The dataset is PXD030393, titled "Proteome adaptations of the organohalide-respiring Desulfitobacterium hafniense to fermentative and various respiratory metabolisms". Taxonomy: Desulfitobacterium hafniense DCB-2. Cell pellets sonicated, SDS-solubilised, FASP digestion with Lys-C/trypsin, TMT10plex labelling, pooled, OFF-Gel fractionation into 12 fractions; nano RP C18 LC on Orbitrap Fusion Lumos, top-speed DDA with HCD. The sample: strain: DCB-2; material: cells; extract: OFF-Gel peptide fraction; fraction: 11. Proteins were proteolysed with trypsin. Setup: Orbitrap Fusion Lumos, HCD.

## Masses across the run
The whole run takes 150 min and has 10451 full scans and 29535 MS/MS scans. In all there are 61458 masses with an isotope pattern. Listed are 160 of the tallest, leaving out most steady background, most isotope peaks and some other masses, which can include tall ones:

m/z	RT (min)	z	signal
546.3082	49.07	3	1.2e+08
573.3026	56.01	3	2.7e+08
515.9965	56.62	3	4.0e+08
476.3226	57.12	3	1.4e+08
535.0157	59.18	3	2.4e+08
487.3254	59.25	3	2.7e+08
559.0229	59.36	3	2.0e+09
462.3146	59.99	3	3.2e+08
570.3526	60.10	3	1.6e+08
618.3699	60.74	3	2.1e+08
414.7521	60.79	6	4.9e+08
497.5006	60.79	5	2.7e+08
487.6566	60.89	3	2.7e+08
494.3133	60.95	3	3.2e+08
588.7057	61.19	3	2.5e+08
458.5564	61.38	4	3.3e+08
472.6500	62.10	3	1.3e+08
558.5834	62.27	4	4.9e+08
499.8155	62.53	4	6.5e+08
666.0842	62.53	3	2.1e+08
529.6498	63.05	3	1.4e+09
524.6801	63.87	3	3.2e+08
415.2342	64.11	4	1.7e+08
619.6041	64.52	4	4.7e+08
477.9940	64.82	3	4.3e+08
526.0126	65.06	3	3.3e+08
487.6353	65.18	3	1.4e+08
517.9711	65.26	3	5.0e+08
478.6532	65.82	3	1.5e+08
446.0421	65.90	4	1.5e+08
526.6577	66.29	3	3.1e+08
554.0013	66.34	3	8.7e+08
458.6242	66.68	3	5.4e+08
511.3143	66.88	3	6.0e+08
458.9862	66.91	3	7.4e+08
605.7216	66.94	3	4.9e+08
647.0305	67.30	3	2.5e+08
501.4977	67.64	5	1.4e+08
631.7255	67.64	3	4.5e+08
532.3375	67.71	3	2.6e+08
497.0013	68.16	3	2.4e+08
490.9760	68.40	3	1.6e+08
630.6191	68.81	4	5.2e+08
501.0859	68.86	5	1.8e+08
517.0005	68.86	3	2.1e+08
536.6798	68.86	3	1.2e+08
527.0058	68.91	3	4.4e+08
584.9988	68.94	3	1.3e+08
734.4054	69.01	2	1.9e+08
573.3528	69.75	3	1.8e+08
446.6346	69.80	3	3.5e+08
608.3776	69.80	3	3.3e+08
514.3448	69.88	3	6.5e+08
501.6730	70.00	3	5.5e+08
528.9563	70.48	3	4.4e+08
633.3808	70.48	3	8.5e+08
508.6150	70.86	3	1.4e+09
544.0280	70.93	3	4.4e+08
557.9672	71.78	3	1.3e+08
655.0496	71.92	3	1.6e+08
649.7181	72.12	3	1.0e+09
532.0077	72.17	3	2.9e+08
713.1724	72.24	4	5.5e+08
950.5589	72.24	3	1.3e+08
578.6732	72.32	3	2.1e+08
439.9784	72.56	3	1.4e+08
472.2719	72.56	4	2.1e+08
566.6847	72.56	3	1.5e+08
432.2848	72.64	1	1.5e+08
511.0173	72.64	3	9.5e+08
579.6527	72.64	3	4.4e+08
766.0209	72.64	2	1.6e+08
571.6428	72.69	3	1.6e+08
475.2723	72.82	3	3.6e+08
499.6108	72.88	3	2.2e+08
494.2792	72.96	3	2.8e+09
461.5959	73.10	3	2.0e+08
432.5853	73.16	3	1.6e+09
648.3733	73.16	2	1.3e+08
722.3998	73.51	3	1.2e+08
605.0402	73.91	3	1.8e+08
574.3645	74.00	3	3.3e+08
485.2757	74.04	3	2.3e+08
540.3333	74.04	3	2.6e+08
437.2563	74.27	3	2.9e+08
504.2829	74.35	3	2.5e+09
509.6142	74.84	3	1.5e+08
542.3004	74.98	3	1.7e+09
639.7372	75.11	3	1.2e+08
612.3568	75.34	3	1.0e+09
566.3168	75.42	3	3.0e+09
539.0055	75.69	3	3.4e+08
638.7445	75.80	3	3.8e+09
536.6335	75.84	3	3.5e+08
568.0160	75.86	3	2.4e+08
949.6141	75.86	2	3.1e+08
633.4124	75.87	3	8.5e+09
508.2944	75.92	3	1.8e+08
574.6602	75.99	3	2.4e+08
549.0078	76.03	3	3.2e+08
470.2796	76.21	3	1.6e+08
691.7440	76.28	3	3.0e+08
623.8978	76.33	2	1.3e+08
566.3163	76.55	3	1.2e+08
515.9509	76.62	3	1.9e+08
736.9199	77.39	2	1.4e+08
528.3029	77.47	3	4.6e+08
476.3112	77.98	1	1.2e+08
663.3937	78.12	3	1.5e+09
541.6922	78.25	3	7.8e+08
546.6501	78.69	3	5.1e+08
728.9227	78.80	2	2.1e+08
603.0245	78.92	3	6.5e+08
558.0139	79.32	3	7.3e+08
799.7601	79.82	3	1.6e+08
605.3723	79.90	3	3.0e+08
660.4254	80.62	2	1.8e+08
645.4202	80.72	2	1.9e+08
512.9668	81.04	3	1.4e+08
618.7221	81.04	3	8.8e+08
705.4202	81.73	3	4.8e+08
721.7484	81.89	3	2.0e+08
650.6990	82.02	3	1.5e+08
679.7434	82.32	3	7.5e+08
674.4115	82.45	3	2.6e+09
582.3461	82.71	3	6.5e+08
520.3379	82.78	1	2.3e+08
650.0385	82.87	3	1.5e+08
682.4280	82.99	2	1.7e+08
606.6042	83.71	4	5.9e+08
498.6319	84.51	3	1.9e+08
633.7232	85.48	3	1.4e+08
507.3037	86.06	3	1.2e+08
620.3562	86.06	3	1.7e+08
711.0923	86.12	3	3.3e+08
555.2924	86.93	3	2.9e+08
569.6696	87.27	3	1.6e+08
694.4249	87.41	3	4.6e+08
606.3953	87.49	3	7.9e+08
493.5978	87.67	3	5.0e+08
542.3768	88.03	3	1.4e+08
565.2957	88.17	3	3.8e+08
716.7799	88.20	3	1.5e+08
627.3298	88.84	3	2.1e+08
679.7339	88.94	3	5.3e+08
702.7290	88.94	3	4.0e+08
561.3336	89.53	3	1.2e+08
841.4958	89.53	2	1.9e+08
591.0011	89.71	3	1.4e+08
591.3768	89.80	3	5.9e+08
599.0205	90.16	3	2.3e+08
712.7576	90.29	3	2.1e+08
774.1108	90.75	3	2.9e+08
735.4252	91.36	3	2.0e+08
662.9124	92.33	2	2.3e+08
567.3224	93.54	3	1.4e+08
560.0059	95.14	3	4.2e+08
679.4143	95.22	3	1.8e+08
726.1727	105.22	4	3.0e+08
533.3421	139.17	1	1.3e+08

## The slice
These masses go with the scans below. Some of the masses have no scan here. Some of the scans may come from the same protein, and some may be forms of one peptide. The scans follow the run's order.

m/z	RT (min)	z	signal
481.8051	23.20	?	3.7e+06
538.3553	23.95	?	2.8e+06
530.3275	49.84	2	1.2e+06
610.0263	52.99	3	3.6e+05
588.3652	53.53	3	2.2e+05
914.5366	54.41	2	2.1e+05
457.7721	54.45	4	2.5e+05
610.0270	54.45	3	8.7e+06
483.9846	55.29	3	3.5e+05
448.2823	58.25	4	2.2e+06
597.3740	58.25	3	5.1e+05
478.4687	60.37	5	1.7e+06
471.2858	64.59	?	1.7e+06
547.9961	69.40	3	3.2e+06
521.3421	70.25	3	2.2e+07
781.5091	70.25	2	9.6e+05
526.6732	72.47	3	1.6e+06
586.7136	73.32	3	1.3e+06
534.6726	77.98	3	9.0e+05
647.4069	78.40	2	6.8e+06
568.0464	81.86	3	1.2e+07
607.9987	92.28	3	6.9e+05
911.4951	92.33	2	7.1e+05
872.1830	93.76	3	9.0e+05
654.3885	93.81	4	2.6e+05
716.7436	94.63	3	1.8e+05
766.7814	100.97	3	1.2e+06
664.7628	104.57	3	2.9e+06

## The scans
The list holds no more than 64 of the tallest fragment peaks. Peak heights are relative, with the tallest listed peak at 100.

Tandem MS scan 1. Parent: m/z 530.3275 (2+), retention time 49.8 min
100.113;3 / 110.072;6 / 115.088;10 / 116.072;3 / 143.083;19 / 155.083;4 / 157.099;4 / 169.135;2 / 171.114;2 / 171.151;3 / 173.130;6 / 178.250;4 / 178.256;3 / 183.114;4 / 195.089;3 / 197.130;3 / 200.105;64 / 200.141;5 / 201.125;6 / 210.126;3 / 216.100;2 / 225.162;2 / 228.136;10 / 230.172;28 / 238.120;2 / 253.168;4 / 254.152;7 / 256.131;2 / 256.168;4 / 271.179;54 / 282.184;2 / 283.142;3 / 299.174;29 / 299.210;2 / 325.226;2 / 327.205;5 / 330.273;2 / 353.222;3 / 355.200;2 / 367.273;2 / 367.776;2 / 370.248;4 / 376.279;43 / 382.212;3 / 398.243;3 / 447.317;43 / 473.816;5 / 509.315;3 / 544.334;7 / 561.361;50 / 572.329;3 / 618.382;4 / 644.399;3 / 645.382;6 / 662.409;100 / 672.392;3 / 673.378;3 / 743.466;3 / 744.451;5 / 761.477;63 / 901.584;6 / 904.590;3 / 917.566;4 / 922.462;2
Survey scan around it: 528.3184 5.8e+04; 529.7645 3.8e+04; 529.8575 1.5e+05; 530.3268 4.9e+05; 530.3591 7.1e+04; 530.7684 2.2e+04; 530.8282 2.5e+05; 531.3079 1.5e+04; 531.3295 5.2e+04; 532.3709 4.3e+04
Fragment matches: 376.279 y1, 447.317 y2, 561.361 y3, 662.409 y4, 761.477 y5, 917.566 y7, 143.083 b2, 200.105 b3, 299.174 b4, 398.243 b5, 544.334 y3-NH3, 644.399 y4-H2O, 645.382 y4-NH3, 743.466 y5-H2O, 744.451 y5-NH3, 115.088 a2, 271.179 a4, 370.248 a5, 157.099 int GV, 173.130 int VT-CO, 183.114 int VT-H2O, 201.125 int VT, 216.100 int TN, 228.136 int AGV, 256.168 int GVV, 327.205 int AGVV, 230.172 whole tag
ID: AAGVVTNAK[TMT6plex] (confidence 0.99)

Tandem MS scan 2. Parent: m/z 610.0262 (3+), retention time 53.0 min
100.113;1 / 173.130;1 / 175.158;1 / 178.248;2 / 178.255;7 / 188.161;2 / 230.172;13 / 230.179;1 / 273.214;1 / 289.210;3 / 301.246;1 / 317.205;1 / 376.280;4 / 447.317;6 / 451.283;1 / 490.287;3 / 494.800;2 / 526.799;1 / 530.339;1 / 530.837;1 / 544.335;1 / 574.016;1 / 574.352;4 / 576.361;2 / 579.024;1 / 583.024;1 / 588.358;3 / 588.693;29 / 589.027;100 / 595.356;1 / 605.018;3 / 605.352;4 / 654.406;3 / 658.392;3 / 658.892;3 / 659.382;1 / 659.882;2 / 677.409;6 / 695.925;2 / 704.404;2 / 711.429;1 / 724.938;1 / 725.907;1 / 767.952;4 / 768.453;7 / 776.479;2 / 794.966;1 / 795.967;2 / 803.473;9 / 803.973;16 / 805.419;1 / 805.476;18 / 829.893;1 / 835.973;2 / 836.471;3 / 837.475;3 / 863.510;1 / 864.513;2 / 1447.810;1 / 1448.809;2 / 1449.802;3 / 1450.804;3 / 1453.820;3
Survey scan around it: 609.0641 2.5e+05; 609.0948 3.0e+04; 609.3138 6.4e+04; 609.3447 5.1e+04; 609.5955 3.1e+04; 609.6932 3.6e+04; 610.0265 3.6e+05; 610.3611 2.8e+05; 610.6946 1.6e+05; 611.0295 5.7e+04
Fragment matches: 376.280 y1, 447.317 y2, 576.361 y3, 677.409 y4, 776.479 y5, 863.510 y6, 654.406 y8++, 317.205 b1, 526.799 b6++, 289.210 a1, 588.693 precursor-CH4SO+++, 230.172 whole tag
ID: [TMT6plex]-SGM[Oxidation]SK[TMT6plex]SVTEAK[TMT6plex] (confidence 0.90)

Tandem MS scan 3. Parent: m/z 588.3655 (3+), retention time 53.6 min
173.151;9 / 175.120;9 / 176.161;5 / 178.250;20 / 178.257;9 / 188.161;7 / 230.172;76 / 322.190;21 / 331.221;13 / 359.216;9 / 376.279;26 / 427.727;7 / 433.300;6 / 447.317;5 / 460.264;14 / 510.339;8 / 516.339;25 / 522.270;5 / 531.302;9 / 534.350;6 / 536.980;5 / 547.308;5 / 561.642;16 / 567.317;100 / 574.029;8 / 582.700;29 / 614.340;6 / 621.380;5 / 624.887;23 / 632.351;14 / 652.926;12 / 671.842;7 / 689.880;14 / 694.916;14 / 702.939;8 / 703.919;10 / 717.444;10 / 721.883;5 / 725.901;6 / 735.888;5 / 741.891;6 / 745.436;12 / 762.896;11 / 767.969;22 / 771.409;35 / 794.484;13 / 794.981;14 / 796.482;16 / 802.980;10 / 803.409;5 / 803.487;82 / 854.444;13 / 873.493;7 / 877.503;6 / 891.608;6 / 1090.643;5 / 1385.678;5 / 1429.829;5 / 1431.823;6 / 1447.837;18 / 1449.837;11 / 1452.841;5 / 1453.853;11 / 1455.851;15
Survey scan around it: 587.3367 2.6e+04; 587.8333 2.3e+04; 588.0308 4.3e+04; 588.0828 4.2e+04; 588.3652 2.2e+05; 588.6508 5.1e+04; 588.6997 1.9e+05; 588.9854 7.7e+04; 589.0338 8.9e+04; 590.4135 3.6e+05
Fragment matches: 376.279 y1, 447.317 y2, 534.350 y3, 621.380 y4, 877.503 y7, 702.939 y10++, 359.216 b1, 516.339 y3-H2O, 331.221 a1, 230.172 whole tag
ID: [TMT6plex]-EVAK[TMT6plex]GAQSSAK[TMT6plex] (confidence 0.90)

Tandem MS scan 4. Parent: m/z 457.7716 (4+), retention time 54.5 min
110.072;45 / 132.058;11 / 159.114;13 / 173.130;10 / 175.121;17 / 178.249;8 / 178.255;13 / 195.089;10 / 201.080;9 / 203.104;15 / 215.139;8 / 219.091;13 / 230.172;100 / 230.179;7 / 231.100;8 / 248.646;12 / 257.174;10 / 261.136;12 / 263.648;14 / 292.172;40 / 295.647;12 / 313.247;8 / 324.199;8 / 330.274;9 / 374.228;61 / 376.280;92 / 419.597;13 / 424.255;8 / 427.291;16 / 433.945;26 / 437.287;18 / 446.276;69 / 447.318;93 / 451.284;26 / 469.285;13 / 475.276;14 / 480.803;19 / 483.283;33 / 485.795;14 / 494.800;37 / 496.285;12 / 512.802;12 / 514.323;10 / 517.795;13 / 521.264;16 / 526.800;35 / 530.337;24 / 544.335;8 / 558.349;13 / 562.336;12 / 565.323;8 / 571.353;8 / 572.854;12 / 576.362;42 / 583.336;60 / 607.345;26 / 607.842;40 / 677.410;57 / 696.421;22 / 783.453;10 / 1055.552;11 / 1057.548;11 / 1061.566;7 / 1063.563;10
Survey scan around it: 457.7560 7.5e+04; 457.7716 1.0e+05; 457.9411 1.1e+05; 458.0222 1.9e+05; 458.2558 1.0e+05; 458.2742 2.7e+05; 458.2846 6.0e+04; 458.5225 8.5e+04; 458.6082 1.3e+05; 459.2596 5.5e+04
Same neutral mass as scan 2, at another charge. Recurring here: that scan's b6++, y1, y2, y3 and y4.
Fragment matches: 376.280 y1, 447.318 y2, 576.362 y3, 677.410 y4, 374.228 b2, 521.264 b3, 483.283 b5++, 526.800 b6++, 558.349 y3-H2O, 517.795 b6-H2O++, 230.172 whole tag
ID: [TMT6plex]-SGM[Oxidation]SK[TMT6plex]SVTEAK[TMT6plex] (confidence 0.99)

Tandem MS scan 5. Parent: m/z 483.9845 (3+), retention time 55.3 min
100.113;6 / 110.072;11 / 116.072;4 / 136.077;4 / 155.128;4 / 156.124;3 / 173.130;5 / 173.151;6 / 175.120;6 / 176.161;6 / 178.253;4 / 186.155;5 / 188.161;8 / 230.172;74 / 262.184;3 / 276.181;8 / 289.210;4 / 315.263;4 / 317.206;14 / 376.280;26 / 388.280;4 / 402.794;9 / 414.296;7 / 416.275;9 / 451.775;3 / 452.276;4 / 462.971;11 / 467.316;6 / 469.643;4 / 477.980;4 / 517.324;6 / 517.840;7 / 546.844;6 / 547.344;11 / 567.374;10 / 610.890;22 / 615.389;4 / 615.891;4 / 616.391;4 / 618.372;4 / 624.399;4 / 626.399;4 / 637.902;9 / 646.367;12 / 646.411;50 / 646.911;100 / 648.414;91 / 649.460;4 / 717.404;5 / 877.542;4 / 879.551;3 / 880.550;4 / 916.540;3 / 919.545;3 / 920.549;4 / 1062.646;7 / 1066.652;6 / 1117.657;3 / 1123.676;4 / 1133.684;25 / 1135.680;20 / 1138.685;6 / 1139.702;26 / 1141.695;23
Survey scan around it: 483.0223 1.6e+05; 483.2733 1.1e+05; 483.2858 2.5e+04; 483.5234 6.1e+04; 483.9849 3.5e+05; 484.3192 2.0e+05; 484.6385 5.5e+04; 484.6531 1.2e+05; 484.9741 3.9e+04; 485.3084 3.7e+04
Fragment matches: 376.280 y1, 402.794 y3++, 467.316 y4++, 517.840 y5++, 567.374 y6++, 317.206 b1, 416.275 b2, 517.324 b3, 646.367 b4, 717.404 b5, 289.210 a1, 388.280 a2, 618.372 a4, 477.980 precursor-H2O+++, 230.172 whole tag
ID: [TMT6plex]-SVTEAK[TMT6plex]K[TMT6plex] (confidence 0.99)

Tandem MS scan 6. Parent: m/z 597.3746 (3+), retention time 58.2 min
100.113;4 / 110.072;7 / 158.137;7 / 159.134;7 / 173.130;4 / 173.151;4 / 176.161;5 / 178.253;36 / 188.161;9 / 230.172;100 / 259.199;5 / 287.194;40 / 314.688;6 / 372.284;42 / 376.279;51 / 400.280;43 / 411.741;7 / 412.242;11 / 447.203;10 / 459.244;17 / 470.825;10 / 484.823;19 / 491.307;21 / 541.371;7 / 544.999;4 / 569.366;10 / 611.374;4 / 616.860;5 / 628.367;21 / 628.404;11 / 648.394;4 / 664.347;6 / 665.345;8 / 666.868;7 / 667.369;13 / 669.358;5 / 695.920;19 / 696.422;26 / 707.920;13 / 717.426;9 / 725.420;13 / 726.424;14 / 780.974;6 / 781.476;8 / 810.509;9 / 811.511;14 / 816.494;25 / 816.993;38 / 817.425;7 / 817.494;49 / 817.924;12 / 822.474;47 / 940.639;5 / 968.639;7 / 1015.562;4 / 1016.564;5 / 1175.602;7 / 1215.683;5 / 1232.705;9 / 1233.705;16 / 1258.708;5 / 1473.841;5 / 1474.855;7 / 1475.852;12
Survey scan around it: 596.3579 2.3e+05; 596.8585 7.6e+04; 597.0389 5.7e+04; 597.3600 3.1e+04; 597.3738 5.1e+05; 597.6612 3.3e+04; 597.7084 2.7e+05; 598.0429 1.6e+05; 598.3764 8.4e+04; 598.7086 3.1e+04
Fragment matches: 376.279 y1, 491.307 y2, 628.367 y3, 314.688 y3++, 725.420 y4, 822.474 y5, 411.741 y5++, 695.920 y9++, 287.194 b1, 400.280 b2, 611.374 b5, 968.639 b6, 484.823 b6++, 707.920 b10++, 259.199 a1, 372.284 a2, 940.639 a6, 447.203 int PPHD, 569.366 int PGGK[TMT6plex], 110.072 imm(H), 230.172 whole tag, 696.422 y9++ M+1
ID: [TMT6plex]-GLPGGK[TMT6plex]PPHDK[TMT6plex] (confidence 0.99)

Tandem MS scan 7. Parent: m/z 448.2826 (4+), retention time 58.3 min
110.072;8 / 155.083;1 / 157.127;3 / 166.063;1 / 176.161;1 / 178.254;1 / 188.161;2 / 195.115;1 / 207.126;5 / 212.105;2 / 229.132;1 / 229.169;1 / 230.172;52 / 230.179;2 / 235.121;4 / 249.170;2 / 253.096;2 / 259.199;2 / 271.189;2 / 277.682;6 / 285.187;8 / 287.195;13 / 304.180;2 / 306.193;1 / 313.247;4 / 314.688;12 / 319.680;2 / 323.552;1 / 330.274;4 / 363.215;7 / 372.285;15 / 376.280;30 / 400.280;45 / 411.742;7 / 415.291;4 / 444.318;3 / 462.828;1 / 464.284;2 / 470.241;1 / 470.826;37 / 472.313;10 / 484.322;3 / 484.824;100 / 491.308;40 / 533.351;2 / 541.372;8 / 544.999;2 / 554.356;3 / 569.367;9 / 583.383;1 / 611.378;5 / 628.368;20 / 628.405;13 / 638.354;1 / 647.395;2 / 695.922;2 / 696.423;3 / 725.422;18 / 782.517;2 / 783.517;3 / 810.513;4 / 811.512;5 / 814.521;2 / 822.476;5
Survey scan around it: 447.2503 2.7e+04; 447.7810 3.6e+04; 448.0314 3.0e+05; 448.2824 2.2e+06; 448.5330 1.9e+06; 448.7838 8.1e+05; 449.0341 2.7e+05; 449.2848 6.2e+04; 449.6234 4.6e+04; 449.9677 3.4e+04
The same neutral mass as scan 6, in a different charge state and at about the same time. The peaks in common include that scan's y1, y2, y3, y3++, y4, y5, y5++ and y9++.
Fragment matches: 376.280 y1, 491.308 y2, 628.368 y3, 314.688 y3++, 725.422 y4, 363.215 y4++, 822.476 y5, 411.742 y5++, 647.395 y8++, 695.922 y9++, 464.284 y9+++, 287.195 b1, 400.280 b2, 554.356 b4, 611.378 b5, 484.824 b6++, 533.351 b7++, 259.199 a1, 372.285 a2, 583.383 a5, 155.083 int PG, 195.115 int PP, 207.126 int PH-CO, 212.105 int PGG, 235.121 int PH, 253.096 int HD, 415.291 int GK[TMT6plex], 472.313 int GGK[TMT6plex], 569.367 int PGGK[TMT6plex], 110.072 imm(H), 230.172 whole tag, 696.423 y9++ M+1
ID: [TMT6plex]-GLPGGK[TMT6plex]PPHDK[TMT6plex] (confidence 0.99)

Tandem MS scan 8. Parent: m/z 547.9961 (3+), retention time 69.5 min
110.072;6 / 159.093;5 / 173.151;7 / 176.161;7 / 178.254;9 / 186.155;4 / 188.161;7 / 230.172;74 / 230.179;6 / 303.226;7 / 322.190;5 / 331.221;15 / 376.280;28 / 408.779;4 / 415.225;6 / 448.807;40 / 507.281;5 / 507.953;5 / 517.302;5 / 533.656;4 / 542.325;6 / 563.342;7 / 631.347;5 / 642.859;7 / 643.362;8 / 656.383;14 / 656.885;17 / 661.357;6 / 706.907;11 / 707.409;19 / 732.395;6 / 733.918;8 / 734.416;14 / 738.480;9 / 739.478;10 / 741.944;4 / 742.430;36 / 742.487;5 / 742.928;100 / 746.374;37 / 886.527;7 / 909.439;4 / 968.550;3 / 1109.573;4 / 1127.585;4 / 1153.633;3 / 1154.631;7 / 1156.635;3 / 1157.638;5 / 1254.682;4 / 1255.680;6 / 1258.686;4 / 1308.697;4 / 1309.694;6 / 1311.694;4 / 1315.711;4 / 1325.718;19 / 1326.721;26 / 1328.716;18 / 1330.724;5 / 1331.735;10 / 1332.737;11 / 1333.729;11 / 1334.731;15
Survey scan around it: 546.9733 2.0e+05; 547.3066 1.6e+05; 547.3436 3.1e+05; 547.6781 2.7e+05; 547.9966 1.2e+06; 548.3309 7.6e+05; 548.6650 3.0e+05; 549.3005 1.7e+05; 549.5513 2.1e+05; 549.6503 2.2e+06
Fragment matches: 376.280 y1, 448.807 y3++, 563.342 y5++, 656.383 y6++, 331.221 b1, 517.302 b2, 631.347 b3, 746.374 b4, 909.439 b5, 303.226 a1, 542.325 precursor-NH3+++, 159.093 imm(W), 230.172 whole tag, 656.885 y6++ M+1
ID: [TMT6plex]-TWNDYK[TMT6plex]K[TMT6plex] (confidence 0.99)

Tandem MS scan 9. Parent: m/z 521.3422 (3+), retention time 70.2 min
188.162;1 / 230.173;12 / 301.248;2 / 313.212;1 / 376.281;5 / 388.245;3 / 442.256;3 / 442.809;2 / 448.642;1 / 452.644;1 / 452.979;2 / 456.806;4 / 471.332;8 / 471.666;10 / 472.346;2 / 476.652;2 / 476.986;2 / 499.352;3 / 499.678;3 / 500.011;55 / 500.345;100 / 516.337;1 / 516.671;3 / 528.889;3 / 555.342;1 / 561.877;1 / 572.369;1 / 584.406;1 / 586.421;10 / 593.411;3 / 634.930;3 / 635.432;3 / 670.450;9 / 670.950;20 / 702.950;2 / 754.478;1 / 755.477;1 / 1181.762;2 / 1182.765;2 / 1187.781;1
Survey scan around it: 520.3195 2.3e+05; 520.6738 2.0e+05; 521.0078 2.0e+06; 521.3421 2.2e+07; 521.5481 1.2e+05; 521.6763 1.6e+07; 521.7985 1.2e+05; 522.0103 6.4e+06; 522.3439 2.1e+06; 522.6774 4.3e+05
Fragment matches: 376.281 y1, 586.421 y3, 472.346 y4++, 528.889 y5++, 593.411 y6++, 584.406 y6-H2O++, 442.256 b2-CH4SO, 555.342 b3-CH4SO, 500.011 precursor-CH4SO+++, 230.173 whole tag
ID: [TMT6plex]-M[Oxidation]ELK[TMT6plex]PIK[TMT6plex] (confidence 0.90)

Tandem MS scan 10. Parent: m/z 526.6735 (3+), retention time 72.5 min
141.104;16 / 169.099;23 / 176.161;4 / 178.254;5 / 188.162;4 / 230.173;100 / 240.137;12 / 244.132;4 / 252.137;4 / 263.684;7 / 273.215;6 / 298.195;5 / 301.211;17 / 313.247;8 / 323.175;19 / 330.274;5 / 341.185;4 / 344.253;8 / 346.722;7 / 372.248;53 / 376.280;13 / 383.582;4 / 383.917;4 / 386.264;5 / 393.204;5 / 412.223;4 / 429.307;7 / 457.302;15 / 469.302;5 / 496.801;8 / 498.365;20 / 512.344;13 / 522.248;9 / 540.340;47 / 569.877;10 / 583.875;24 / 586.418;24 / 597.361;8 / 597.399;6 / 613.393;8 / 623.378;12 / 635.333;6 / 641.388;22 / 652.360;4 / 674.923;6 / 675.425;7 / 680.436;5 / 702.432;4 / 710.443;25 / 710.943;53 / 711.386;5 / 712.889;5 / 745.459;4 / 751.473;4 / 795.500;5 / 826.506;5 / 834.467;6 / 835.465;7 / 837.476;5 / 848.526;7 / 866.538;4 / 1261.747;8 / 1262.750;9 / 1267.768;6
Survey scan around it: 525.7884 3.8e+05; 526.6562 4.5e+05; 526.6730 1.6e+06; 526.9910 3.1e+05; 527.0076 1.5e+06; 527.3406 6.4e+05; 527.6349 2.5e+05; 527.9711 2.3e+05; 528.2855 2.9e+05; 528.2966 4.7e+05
Fragment matches: 376.280 y1, 586.418 y3, 393.204 b1, 522.248 b2, 635.333 b3, 496.801 b4++, 230.173 whole tag
ID: [TMT6plex]-M[Dioxidation]ELK[TMT6plex]PIK[TMT6plex] (confidence 0.40); else none of these (confidence 0.60)

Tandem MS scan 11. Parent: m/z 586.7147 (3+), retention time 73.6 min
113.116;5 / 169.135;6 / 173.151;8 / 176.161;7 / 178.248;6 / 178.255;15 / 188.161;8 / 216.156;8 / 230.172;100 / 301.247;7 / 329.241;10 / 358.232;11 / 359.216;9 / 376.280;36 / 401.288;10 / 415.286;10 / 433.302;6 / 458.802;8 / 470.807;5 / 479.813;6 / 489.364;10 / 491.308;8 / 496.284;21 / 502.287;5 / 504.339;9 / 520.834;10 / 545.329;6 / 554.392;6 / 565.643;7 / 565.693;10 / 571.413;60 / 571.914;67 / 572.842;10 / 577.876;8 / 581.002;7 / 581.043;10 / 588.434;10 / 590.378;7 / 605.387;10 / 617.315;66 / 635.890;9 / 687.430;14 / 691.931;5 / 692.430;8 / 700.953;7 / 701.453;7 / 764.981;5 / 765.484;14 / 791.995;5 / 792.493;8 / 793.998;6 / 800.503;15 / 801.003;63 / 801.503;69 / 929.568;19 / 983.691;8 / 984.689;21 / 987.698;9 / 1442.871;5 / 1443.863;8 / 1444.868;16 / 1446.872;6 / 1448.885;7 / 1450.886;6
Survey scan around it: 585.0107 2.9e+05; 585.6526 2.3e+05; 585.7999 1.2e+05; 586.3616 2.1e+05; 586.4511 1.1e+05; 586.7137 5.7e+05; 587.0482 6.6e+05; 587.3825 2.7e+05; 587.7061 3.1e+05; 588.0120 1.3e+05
Fragment matches: 376.280 y1, 489.364 y2, 588.434 y3, 571.413 y6++, 700.953 y9++, 358.232 b1, 502.287 b3, 617.315 b4, 691.931 b9++, 581.043 precursor-NH3+++, 554.392 int PVK[TMT6plex], 230.172 whole tag, 571.914 y6++ M+1, 692.430 b9++ M+1, 701.453 y9++ M+1
ID: [TMT6plex]-QGSDPVK[TMT6plex]VLK[TMT6plex] (confidence 0.85); else none of these (confidence 0.15)

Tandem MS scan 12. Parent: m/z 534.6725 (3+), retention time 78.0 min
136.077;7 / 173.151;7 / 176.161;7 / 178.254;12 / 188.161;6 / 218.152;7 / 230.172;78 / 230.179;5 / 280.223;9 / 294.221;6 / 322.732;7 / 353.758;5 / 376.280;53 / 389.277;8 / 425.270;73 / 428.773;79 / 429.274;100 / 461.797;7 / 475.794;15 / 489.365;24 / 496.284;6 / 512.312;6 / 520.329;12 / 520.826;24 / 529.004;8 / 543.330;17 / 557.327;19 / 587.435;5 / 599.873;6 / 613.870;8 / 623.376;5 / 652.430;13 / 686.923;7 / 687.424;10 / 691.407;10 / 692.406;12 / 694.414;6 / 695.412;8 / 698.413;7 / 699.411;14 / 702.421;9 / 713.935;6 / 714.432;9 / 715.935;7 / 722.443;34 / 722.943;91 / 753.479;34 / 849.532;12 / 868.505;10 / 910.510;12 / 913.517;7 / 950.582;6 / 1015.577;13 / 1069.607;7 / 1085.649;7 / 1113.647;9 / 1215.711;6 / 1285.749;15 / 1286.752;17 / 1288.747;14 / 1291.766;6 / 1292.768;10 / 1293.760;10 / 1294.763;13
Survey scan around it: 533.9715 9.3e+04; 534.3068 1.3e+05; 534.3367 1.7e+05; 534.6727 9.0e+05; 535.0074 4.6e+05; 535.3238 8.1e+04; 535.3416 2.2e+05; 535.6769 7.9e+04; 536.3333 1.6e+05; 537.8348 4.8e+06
Fragment matches: 376.280 y1, 489.365 y2, 652.430 y3, 753.479 y4, 868.505 y5, 1015.577 y6, 587.435 b1, 294.221 b1++, 849.532 b3, 425.270 b3++, 950.582 b4, 475.794 b4++, 1113.647 b5, 557.327 b5++, 613.870 b6++, 1085.649 a5, 136.077 imm(Y), 230.172 whole tag
ID: [TMT6plex]-K[TMT6plex]FDTYIK[TMT6plex] (confidence 0.99)

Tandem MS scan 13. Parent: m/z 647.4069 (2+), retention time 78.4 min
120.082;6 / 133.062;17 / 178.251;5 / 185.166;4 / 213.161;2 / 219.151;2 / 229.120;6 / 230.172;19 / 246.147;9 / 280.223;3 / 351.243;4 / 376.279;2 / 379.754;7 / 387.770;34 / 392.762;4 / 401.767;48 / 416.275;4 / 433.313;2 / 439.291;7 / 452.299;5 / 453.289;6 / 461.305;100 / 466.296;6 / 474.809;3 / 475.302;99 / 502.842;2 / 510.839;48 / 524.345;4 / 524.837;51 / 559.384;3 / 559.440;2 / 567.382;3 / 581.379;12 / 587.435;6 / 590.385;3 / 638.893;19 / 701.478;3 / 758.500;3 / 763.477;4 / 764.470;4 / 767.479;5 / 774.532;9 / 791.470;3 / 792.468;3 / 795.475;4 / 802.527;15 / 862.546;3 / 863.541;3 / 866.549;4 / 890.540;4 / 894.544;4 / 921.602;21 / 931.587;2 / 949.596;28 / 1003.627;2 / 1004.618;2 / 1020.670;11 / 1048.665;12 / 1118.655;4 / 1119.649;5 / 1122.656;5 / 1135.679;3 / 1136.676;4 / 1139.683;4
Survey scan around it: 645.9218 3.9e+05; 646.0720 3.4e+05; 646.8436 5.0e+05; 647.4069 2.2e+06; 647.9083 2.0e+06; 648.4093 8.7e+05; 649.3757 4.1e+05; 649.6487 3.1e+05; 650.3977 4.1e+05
Fragment matches: 133.062 y1, 246.147 y2, 587.435 b1, 701.478 b3, 802.527 b4, 401.767 b4++, 949.596 b5, 475.302 b5++, 1048.665 b6, 524.837 b6++, 581.379 b7++, 229.120 y2-NH3, 392.762 b4-H2O++, 931.587 b5-H2O, 466.296 b5-H2O++, 559.440 a1, 774.532 a4, 921.602 a5, 1020.670 a6, 638.893 precursor-NH3++, 185.166 int VL-CO, 213.161 int VL, 120.082 imm(F), 230.172 whole tag
ID: [TMT6plex]-K[TMT6plex]GGTFVLN (confidence 0.99)

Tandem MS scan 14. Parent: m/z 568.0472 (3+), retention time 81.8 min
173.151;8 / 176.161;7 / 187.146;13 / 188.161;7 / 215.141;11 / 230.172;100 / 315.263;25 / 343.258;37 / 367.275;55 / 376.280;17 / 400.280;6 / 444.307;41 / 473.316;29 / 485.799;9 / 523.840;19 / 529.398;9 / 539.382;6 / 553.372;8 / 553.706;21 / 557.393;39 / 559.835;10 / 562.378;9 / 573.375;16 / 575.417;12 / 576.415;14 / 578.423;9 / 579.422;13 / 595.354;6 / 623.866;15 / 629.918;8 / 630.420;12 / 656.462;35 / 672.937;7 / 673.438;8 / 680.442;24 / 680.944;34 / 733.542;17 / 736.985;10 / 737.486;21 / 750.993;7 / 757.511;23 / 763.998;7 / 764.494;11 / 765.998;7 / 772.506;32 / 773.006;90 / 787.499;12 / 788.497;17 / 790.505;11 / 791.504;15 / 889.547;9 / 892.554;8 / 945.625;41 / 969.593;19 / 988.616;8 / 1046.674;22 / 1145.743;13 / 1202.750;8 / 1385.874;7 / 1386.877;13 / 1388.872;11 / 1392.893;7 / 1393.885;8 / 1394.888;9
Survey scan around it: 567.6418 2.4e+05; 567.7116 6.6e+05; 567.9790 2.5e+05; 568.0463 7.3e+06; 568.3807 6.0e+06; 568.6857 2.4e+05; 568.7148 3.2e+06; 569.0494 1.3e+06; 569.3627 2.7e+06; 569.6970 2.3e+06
Fragment matches: 376.280 y1, 733.542 y2, 367.275 y2++, 945.625 y4, 473.316 y4++, 1046.674 y5, 523.840 y5++, 1145.743 y6, 573.375 y6++, 629.918 y7++, 680.442 y8++, 343.258 b1, 444.307 b2, 557.393 b3, 656.462 b4, 757.511 b5, 969.593 b7, 539.382 b3-H2O, 315.263 a1, 529.398 a3, 187.146 int TI-CO, 215.141 int TI, 230.172 whole tag, 630.420 y7++ M+1, 680.944 y8++ M+1
ID: [TMT6plex]-LTIVTPDK[TMT6plex]K[TMT6plex] (confidence 0.99)

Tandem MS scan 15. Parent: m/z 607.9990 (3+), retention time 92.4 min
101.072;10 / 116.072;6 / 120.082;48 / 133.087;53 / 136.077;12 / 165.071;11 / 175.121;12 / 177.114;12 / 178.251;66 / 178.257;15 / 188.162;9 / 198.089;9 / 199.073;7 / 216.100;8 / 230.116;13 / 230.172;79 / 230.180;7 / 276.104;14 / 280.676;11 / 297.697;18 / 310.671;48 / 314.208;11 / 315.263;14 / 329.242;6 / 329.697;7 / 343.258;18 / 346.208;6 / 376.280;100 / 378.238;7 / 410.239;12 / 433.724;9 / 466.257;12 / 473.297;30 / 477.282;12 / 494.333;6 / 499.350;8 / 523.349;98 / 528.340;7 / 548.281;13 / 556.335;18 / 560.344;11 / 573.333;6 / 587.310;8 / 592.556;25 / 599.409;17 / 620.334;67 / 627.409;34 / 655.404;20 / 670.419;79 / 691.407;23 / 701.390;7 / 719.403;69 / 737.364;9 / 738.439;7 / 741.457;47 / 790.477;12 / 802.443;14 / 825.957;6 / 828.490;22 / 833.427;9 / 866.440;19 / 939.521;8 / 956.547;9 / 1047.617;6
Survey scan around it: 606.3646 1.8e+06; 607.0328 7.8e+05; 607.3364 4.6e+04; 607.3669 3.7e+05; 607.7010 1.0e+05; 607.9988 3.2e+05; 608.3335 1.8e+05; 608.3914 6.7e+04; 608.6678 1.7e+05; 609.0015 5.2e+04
Fragment matches: 376.280 y1, 523.349 y2, 670.419 y3, 741.457 y4, 828.490 y5, 956.547 y6, 343.258 b1, 620.334 b3, 719.403 b4, 866.440 b5, 939.521 y6-NH3, 701.390 b4-H2O, 802.443 b5-CH4SO, 315.263 a1, 691.407 a4, 198.089 int QS-H2O, 216.100 int QS, 276.104 int M[Oxidation]Q, 101.072 imm(Q), 120.082 imm(F), 230.172 whole tag
ID: [TMT6plex]-INM[Dioxidation]VM[Oxidation]QSAFFK[TMT6plex] (confidence 0.90)

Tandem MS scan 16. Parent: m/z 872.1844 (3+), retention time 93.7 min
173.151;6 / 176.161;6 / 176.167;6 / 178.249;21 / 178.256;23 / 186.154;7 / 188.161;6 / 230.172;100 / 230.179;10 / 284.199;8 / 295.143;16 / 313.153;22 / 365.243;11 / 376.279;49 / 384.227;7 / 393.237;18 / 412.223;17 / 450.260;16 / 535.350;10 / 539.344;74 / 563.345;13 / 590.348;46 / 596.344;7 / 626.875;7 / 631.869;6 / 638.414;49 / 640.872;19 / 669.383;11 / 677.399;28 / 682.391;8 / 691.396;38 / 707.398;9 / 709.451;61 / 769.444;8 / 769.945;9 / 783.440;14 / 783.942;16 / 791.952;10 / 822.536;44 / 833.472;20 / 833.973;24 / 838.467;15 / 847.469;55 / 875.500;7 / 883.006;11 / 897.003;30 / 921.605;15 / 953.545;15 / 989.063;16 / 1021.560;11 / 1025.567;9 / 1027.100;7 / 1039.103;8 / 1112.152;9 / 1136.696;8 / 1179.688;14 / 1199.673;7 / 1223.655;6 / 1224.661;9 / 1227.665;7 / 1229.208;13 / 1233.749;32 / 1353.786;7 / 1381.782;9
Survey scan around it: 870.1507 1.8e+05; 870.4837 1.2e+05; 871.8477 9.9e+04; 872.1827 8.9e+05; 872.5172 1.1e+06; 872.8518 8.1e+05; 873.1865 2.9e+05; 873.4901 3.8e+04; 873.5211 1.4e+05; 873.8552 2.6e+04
Fragment matches: 376.279 y1, 539.344 y2, 638.414 y3, 709.451 y4, 822.536 y5, 921.605 y6, 1136.696 y8, 1233.749 y9, 393.237 b1, 450.260 b2, 563.345 b3, 707.398 b5, 1179.688 b7, 590.348 b7++, 640.872 b8++, 1381.782 b9, 691.396 b9++, 783.440 b11++, 847.469 b12++, 897.003 b13++, 953.545 b14++, 989.063 b15++, 631.869 b8-H2O++, 682.391 b9-H2O++, 838.467 b12-H2O++, 365.243 a1, 535.350 a3, 1353.786 a9, 284.199 int VLA, 295.143 int PSQ-H2O, 313.153 int PSQ, 412.223 int PSQV, 596.344 int PSQVLA, 230.172 whole tag, 783.942 b11++ M+1
ID: [TMT6plex]-YGLGSK[TMT6plex]DTTPSQVLAVYK[TMT6plex] (confidence 0.99)

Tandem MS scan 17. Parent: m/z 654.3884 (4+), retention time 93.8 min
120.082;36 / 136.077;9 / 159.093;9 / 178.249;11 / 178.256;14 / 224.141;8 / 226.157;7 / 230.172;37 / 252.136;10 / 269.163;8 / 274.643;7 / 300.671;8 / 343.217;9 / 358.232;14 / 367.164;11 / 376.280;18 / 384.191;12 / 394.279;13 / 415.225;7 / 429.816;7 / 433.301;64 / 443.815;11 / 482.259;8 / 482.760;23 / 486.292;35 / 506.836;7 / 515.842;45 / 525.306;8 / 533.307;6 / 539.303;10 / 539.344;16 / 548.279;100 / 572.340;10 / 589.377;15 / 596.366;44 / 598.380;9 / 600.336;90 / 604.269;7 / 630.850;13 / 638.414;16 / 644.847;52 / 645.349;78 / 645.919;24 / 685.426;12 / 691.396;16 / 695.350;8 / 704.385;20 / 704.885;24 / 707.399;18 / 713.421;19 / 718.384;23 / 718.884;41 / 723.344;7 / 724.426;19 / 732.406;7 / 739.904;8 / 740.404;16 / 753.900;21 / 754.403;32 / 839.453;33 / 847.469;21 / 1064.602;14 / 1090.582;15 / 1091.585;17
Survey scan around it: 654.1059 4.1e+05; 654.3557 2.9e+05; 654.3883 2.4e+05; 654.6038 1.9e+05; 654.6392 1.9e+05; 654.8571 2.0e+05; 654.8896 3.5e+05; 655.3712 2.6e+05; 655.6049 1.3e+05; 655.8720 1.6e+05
Same neutral mass as scan 16, in a different charge state and at about the same time. The peaks in common include that scan's b5, b9++, b12++, y1, y2 and y3.
Fragment matches: 376.280 y1, 539.344 y2, 638.414 y3, 707.399 b5, 691.396 b9++, 847.469 b12++, 136.077 imm(Y), 230.172 whole tag
ID: [TMT6plex]-YGLGSK[TMT6plex]DTTPSQVLAVYK[TMT6plex] (confidence 0.90)

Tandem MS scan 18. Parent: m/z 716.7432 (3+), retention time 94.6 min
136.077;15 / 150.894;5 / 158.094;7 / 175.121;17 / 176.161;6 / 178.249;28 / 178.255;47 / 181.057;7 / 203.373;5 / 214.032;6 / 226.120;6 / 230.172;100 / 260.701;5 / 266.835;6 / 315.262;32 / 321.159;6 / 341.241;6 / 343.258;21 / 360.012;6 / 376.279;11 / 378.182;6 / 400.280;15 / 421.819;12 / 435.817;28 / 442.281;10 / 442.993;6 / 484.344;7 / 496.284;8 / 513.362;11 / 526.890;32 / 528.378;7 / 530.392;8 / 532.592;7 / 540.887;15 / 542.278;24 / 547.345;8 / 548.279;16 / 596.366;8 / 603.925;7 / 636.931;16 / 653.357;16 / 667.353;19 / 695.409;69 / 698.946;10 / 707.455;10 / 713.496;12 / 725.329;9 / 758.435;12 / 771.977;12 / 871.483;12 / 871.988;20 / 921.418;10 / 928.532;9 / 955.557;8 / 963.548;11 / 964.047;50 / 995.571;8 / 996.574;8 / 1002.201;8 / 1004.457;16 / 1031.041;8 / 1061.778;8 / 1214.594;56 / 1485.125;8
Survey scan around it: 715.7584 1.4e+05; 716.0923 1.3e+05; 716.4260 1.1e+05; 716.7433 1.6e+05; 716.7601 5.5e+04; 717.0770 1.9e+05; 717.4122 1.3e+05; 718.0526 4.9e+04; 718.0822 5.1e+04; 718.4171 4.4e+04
Fragment matches: 175.121 y1, 542.278 y4, 921.418 y7, 343.258 b1, 400.280 b2, 513.362 b3, 435.817 b4++, 484.344 b5++, 540.887 b6++, 158.094 y1-NH3, 321.159 y2-NH3, 378.182 y3-NH3, 1004.457 y8-CH4SO, 1214.594 y10-CH4SO, 315.262 a1, 695.409 precursor-CH4SO+++, 528.378 int GLK[TMT6plex], 136.077 imm(Y), 230.172 whole tag
ID: [TMT6plex]-IGLK[TMT6plex]PIM[Oxidation]YSEFGYR (confidence 0.95)

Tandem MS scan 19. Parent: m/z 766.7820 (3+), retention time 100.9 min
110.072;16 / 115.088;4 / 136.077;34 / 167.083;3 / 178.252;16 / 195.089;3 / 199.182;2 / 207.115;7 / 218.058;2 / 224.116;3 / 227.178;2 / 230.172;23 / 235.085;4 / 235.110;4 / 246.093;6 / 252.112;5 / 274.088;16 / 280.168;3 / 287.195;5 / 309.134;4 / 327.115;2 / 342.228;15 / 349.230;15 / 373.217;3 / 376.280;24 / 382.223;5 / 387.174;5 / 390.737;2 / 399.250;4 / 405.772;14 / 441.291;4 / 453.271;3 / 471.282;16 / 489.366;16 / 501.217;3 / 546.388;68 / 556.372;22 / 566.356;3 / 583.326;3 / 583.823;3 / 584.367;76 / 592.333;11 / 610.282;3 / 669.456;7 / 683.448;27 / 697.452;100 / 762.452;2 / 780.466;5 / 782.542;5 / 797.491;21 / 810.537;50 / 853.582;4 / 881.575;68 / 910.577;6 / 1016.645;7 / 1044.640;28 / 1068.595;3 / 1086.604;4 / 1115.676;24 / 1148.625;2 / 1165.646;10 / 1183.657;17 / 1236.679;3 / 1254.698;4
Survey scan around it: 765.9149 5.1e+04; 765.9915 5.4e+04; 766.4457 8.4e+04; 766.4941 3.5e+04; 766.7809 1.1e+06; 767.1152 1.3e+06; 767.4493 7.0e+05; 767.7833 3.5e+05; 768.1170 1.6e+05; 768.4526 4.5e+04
Fragment matches: 376.280 y1, 489.366 y2, 546.388 y3, 683.448 y4, 342.228 y4++, 797.491 y5, 399.250 y5++, 910.577 y6, 1183.657 y8, 592.333 y8++, 1254.698 y9, 287.195 b1, 471.282 b3, 584.367 b4, 697.452 b5, 810.537 b6, 881.575 b7, 1044.640 b8, 1115.676 b9, 780.466 y5-NH3, 390.737 y5-NH3++, 583.823 y8-NH3++, 453.271 b3-H2O, 566.356 b4-H2O, 556.372 a4, 669.456 a5, 782.542 a6, 853.582 a7, 1016.645 a8, 195.089 int HG, 199.182 int II-CO, 207.115 int AY-CO, 224.116 int NH-CO, 227.178 int II, 235.110 int AY, 246.093 int P[Oxidation]C[Carbamidomethyl]-CO, 252.112 int NH, 274.088 int P[Oxidation]C[Carbamidomethyl], 309.134 int NHG, 387.174 int P[Oxidation]C[Carbamidomethyl]I, 501.217 int P[Oxidation]C[Carbamidomethyl]IN, 110.072 imm(H), 136.077 imm(Y), 230.172 whole tag
ID: [TMT6plex]-GPSIIIAYAP[Oxidation]C[Carbamidomethyl]INHGLK[TMT6plex] (confidence 0.75); else none of these (confidence 0.25)

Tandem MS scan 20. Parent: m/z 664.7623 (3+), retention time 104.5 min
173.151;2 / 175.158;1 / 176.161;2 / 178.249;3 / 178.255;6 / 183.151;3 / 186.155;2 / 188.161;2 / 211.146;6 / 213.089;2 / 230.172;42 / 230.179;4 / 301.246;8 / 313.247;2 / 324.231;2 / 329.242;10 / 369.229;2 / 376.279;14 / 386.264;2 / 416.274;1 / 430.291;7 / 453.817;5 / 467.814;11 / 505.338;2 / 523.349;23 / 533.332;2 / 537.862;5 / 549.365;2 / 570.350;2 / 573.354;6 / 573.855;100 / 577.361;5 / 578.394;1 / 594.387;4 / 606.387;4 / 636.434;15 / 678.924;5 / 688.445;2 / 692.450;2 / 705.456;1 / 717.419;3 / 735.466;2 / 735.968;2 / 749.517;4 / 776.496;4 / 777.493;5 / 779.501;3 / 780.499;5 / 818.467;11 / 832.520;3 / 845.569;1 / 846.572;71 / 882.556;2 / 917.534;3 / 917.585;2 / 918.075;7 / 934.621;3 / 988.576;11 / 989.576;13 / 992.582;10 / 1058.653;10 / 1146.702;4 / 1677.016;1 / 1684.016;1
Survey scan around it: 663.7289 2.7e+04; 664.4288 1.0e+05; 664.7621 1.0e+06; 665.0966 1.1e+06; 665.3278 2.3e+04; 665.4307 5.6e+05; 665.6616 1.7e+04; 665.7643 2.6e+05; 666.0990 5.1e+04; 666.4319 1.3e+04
Fragment matches: 376.279 y1, 523.349 y2, 636.434 y3, 749.517 y4, 846.572 y5, 1058.653 y7, 832.520 y10++, 329.242 b1, 430.291 b2, 577.361 b3, 934.621 b4, 467.814 b4++, 1146.702 b6, 573.855 b6++, 678.924 b8++, 735.466 b9++, 505.338 y2-H2O, 301.246 a1, 549.365 a3, 183.151 int PL-CO, 211.146 int PL, 213.089 int PD, 324.231 int PLI, 570.350 int K[TMT6plex]PD, 606.387 int TFK[TMT6plex], 717.419 int FK[TMT6plex]PD, 230.172 whole tag, 735.968 b9++ M+1
ID: [TMT6plex]-VTFK[TMT6plex]PDPLIFK[TMT6plex] (confidence 0.99)

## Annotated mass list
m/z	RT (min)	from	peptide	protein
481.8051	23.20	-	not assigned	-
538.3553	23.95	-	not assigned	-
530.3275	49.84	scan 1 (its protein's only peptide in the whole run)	AAGVVTNAK[TMT6plex]	Prepilin-type N-terminal cleavage/methylation domain-containing protein (B8FQB3) (rests on one peptide)
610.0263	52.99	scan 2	[TMT6plex]-SGM[Oxidation]SK[TMT6plex]SVTEAK[TMT6plex]	Pyruvate:ferredoxin oxidoreductase (B8FY18)
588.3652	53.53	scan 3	[TMT6plex]-EVAK[TMT6plex]GAQSSAK[TMT6plex]	Dak phosphatase (B8FS65)
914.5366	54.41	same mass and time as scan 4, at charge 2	[TMT6plex]-SGM[Oxidation]SK[TMT6plex]SVTEAK[TMT6plex]	Pyruvate:ferredoxin oxidoreductase (B8FY18)
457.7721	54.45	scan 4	[TMT6plex]-SGM[Oxidation]SK[TMT6plex]SVTEAK[TMT6plex]	Pyruvate:ferredoxin oxidoreductase (B8FY18)
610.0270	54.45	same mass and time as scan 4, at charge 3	[TMT6plex]-SGM[Oxidation]SK[TMT6plex]SVTEAK[TMT6plex]	Pyruvate:ferredoxin oxidoreductase (B8FY18)
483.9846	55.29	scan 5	[TMT6plex]-SVTEAK[TMT6plex]K[TMT6plex]	Pyruvate:ferredoxin oxidoreductase (B8FY18)
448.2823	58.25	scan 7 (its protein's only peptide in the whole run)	[TMT6plex]-GLPGGK[TMT6plex]PPHDK[TMT6plex]	ABC transporter related (B8FSR6) (rests on one peptide)
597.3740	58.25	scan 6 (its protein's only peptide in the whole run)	[TMT6plex]-GLPGGK[TMT6plex]PPHDK[TMT6plex]	ABC transporter related (B8FSR6) (rests on one peptide)
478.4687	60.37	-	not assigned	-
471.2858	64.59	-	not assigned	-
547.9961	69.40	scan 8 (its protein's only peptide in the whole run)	[TMT6plex]-TWNDYK[TMT6plex]K[TMT6plex]	Transcriptional regulator, XRE family (B8FWR5) (rests on one peptide)
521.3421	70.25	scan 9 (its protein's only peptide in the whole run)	[TMT6plex]-M[Oxidation]ELK[TMT6plex]PIK[TMT6plex]	GntR domain protein (B8FPJ0) (rests on one peptide)
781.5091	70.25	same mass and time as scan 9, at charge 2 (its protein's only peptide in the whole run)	[TMT6plex]-M[Oxidation]ELK[TMT6plex]PIK[TMT6plex]	GntR domain protein (B8FPJ0) (rests on one peptide)
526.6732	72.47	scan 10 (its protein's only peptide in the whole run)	[TMT6plex]-M[Dioxidation]ELK[TMT6plex]PIK[TMT6plex] (only a guess)	GntR domain protein (B8FPJ0), if the peptide is right (rests on one peptide)
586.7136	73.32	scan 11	[TMT6plex]-QGSDPVK[TMT6plex]VLK[TMT6plex]	Dak phosphatase (B8FS65)
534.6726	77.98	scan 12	[TMT6plex]-K[TMT6plex]FDTYIK[TMT6plex]	Uncharacterized protein (B8FXP9)
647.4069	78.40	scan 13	[TMT6plex]-K[TMT6plex]GGTFVLN	Pyruvate:ferredoxin oxidoreductase (B8FY18)
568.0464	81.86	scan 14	[TMT6plex]-LTIVTPDK[TMT6plex]K[TMT6plex]	Uncharacterized protein (B8FXP9)
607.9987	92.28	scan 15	[TMT6plex]-INM[Dioxidation]VM[Oxidation]QSAFFK[TMT6plex]	Pyruvate:ferredoxin oxidoreductase (B8FY18)
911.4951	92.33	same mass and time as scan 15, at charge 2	[TMT6plex]-INM[Dioxidation]VM[Oxidation]QSAFFK[TMT6plex]	Pyruvate:ferredoxin oxidoreductase (B8FY18)
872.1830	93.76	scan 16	[TMT6plex]-YGLGSK[TMT6plex]DTTPSQVLAVYK[TMT6plex]	Pyruvate:ferredoxin oxidoreductase (B8FY18)
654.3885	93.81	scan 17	[TMT6plex]-YGLGSK[TMT6plex]DTTPSQVLAVYK[TMT6plex]	Pyruvate:ferredoxin oxidoreductase (B8FY18)
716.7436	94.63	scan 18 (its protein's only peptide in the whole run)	[TMT6plex]-IGLK[TMT6plex]PIM[Oxidation]YSEFGYR	TRAP dicarboxylate transporter, DctP subunit (B8G1R2) (rests on one peptide)
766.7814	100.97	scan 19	[TMT6plex]-GPSIIIAYAP[Oxidation]C[Carbamidomethyl]INHGLK[TMT6plex] (uncertain)	Pyruvate:ferredoxin oxidoreductase (B8FY18), if the peptide is right
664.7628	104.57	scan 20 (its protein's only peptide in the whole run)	[TMT6plex]-VTFK[TMT6plex]PDPLIFK[TMT6plex]	DNA topoisomerase (ATP-hydrolyzing) (B8FW90) (rests on one peptide)

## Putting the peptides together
- Scans 2, 4, 5, 13, 15, 16 and 17: 5 peptides of Pyruvate:ferredoxin oxidoreductase (Dhaf_0054, B8FY18). These scans cover residues 361-378, 504-511, 556-566 and 1082-1093 of its 1176 residues. Scan 19 may belong here too.
- Scans 3 and 11: 2 peptides of Dak phosphatase (Dhaf_3837, B8FS65). These scans cover residues 142-162 of its 560 residues.
- Scans 12 and 14: 2 peptides of Uncharacterized protein (Dhaf_4653, B8FXP9). These scans cover residues 188-202 of its 212 residues.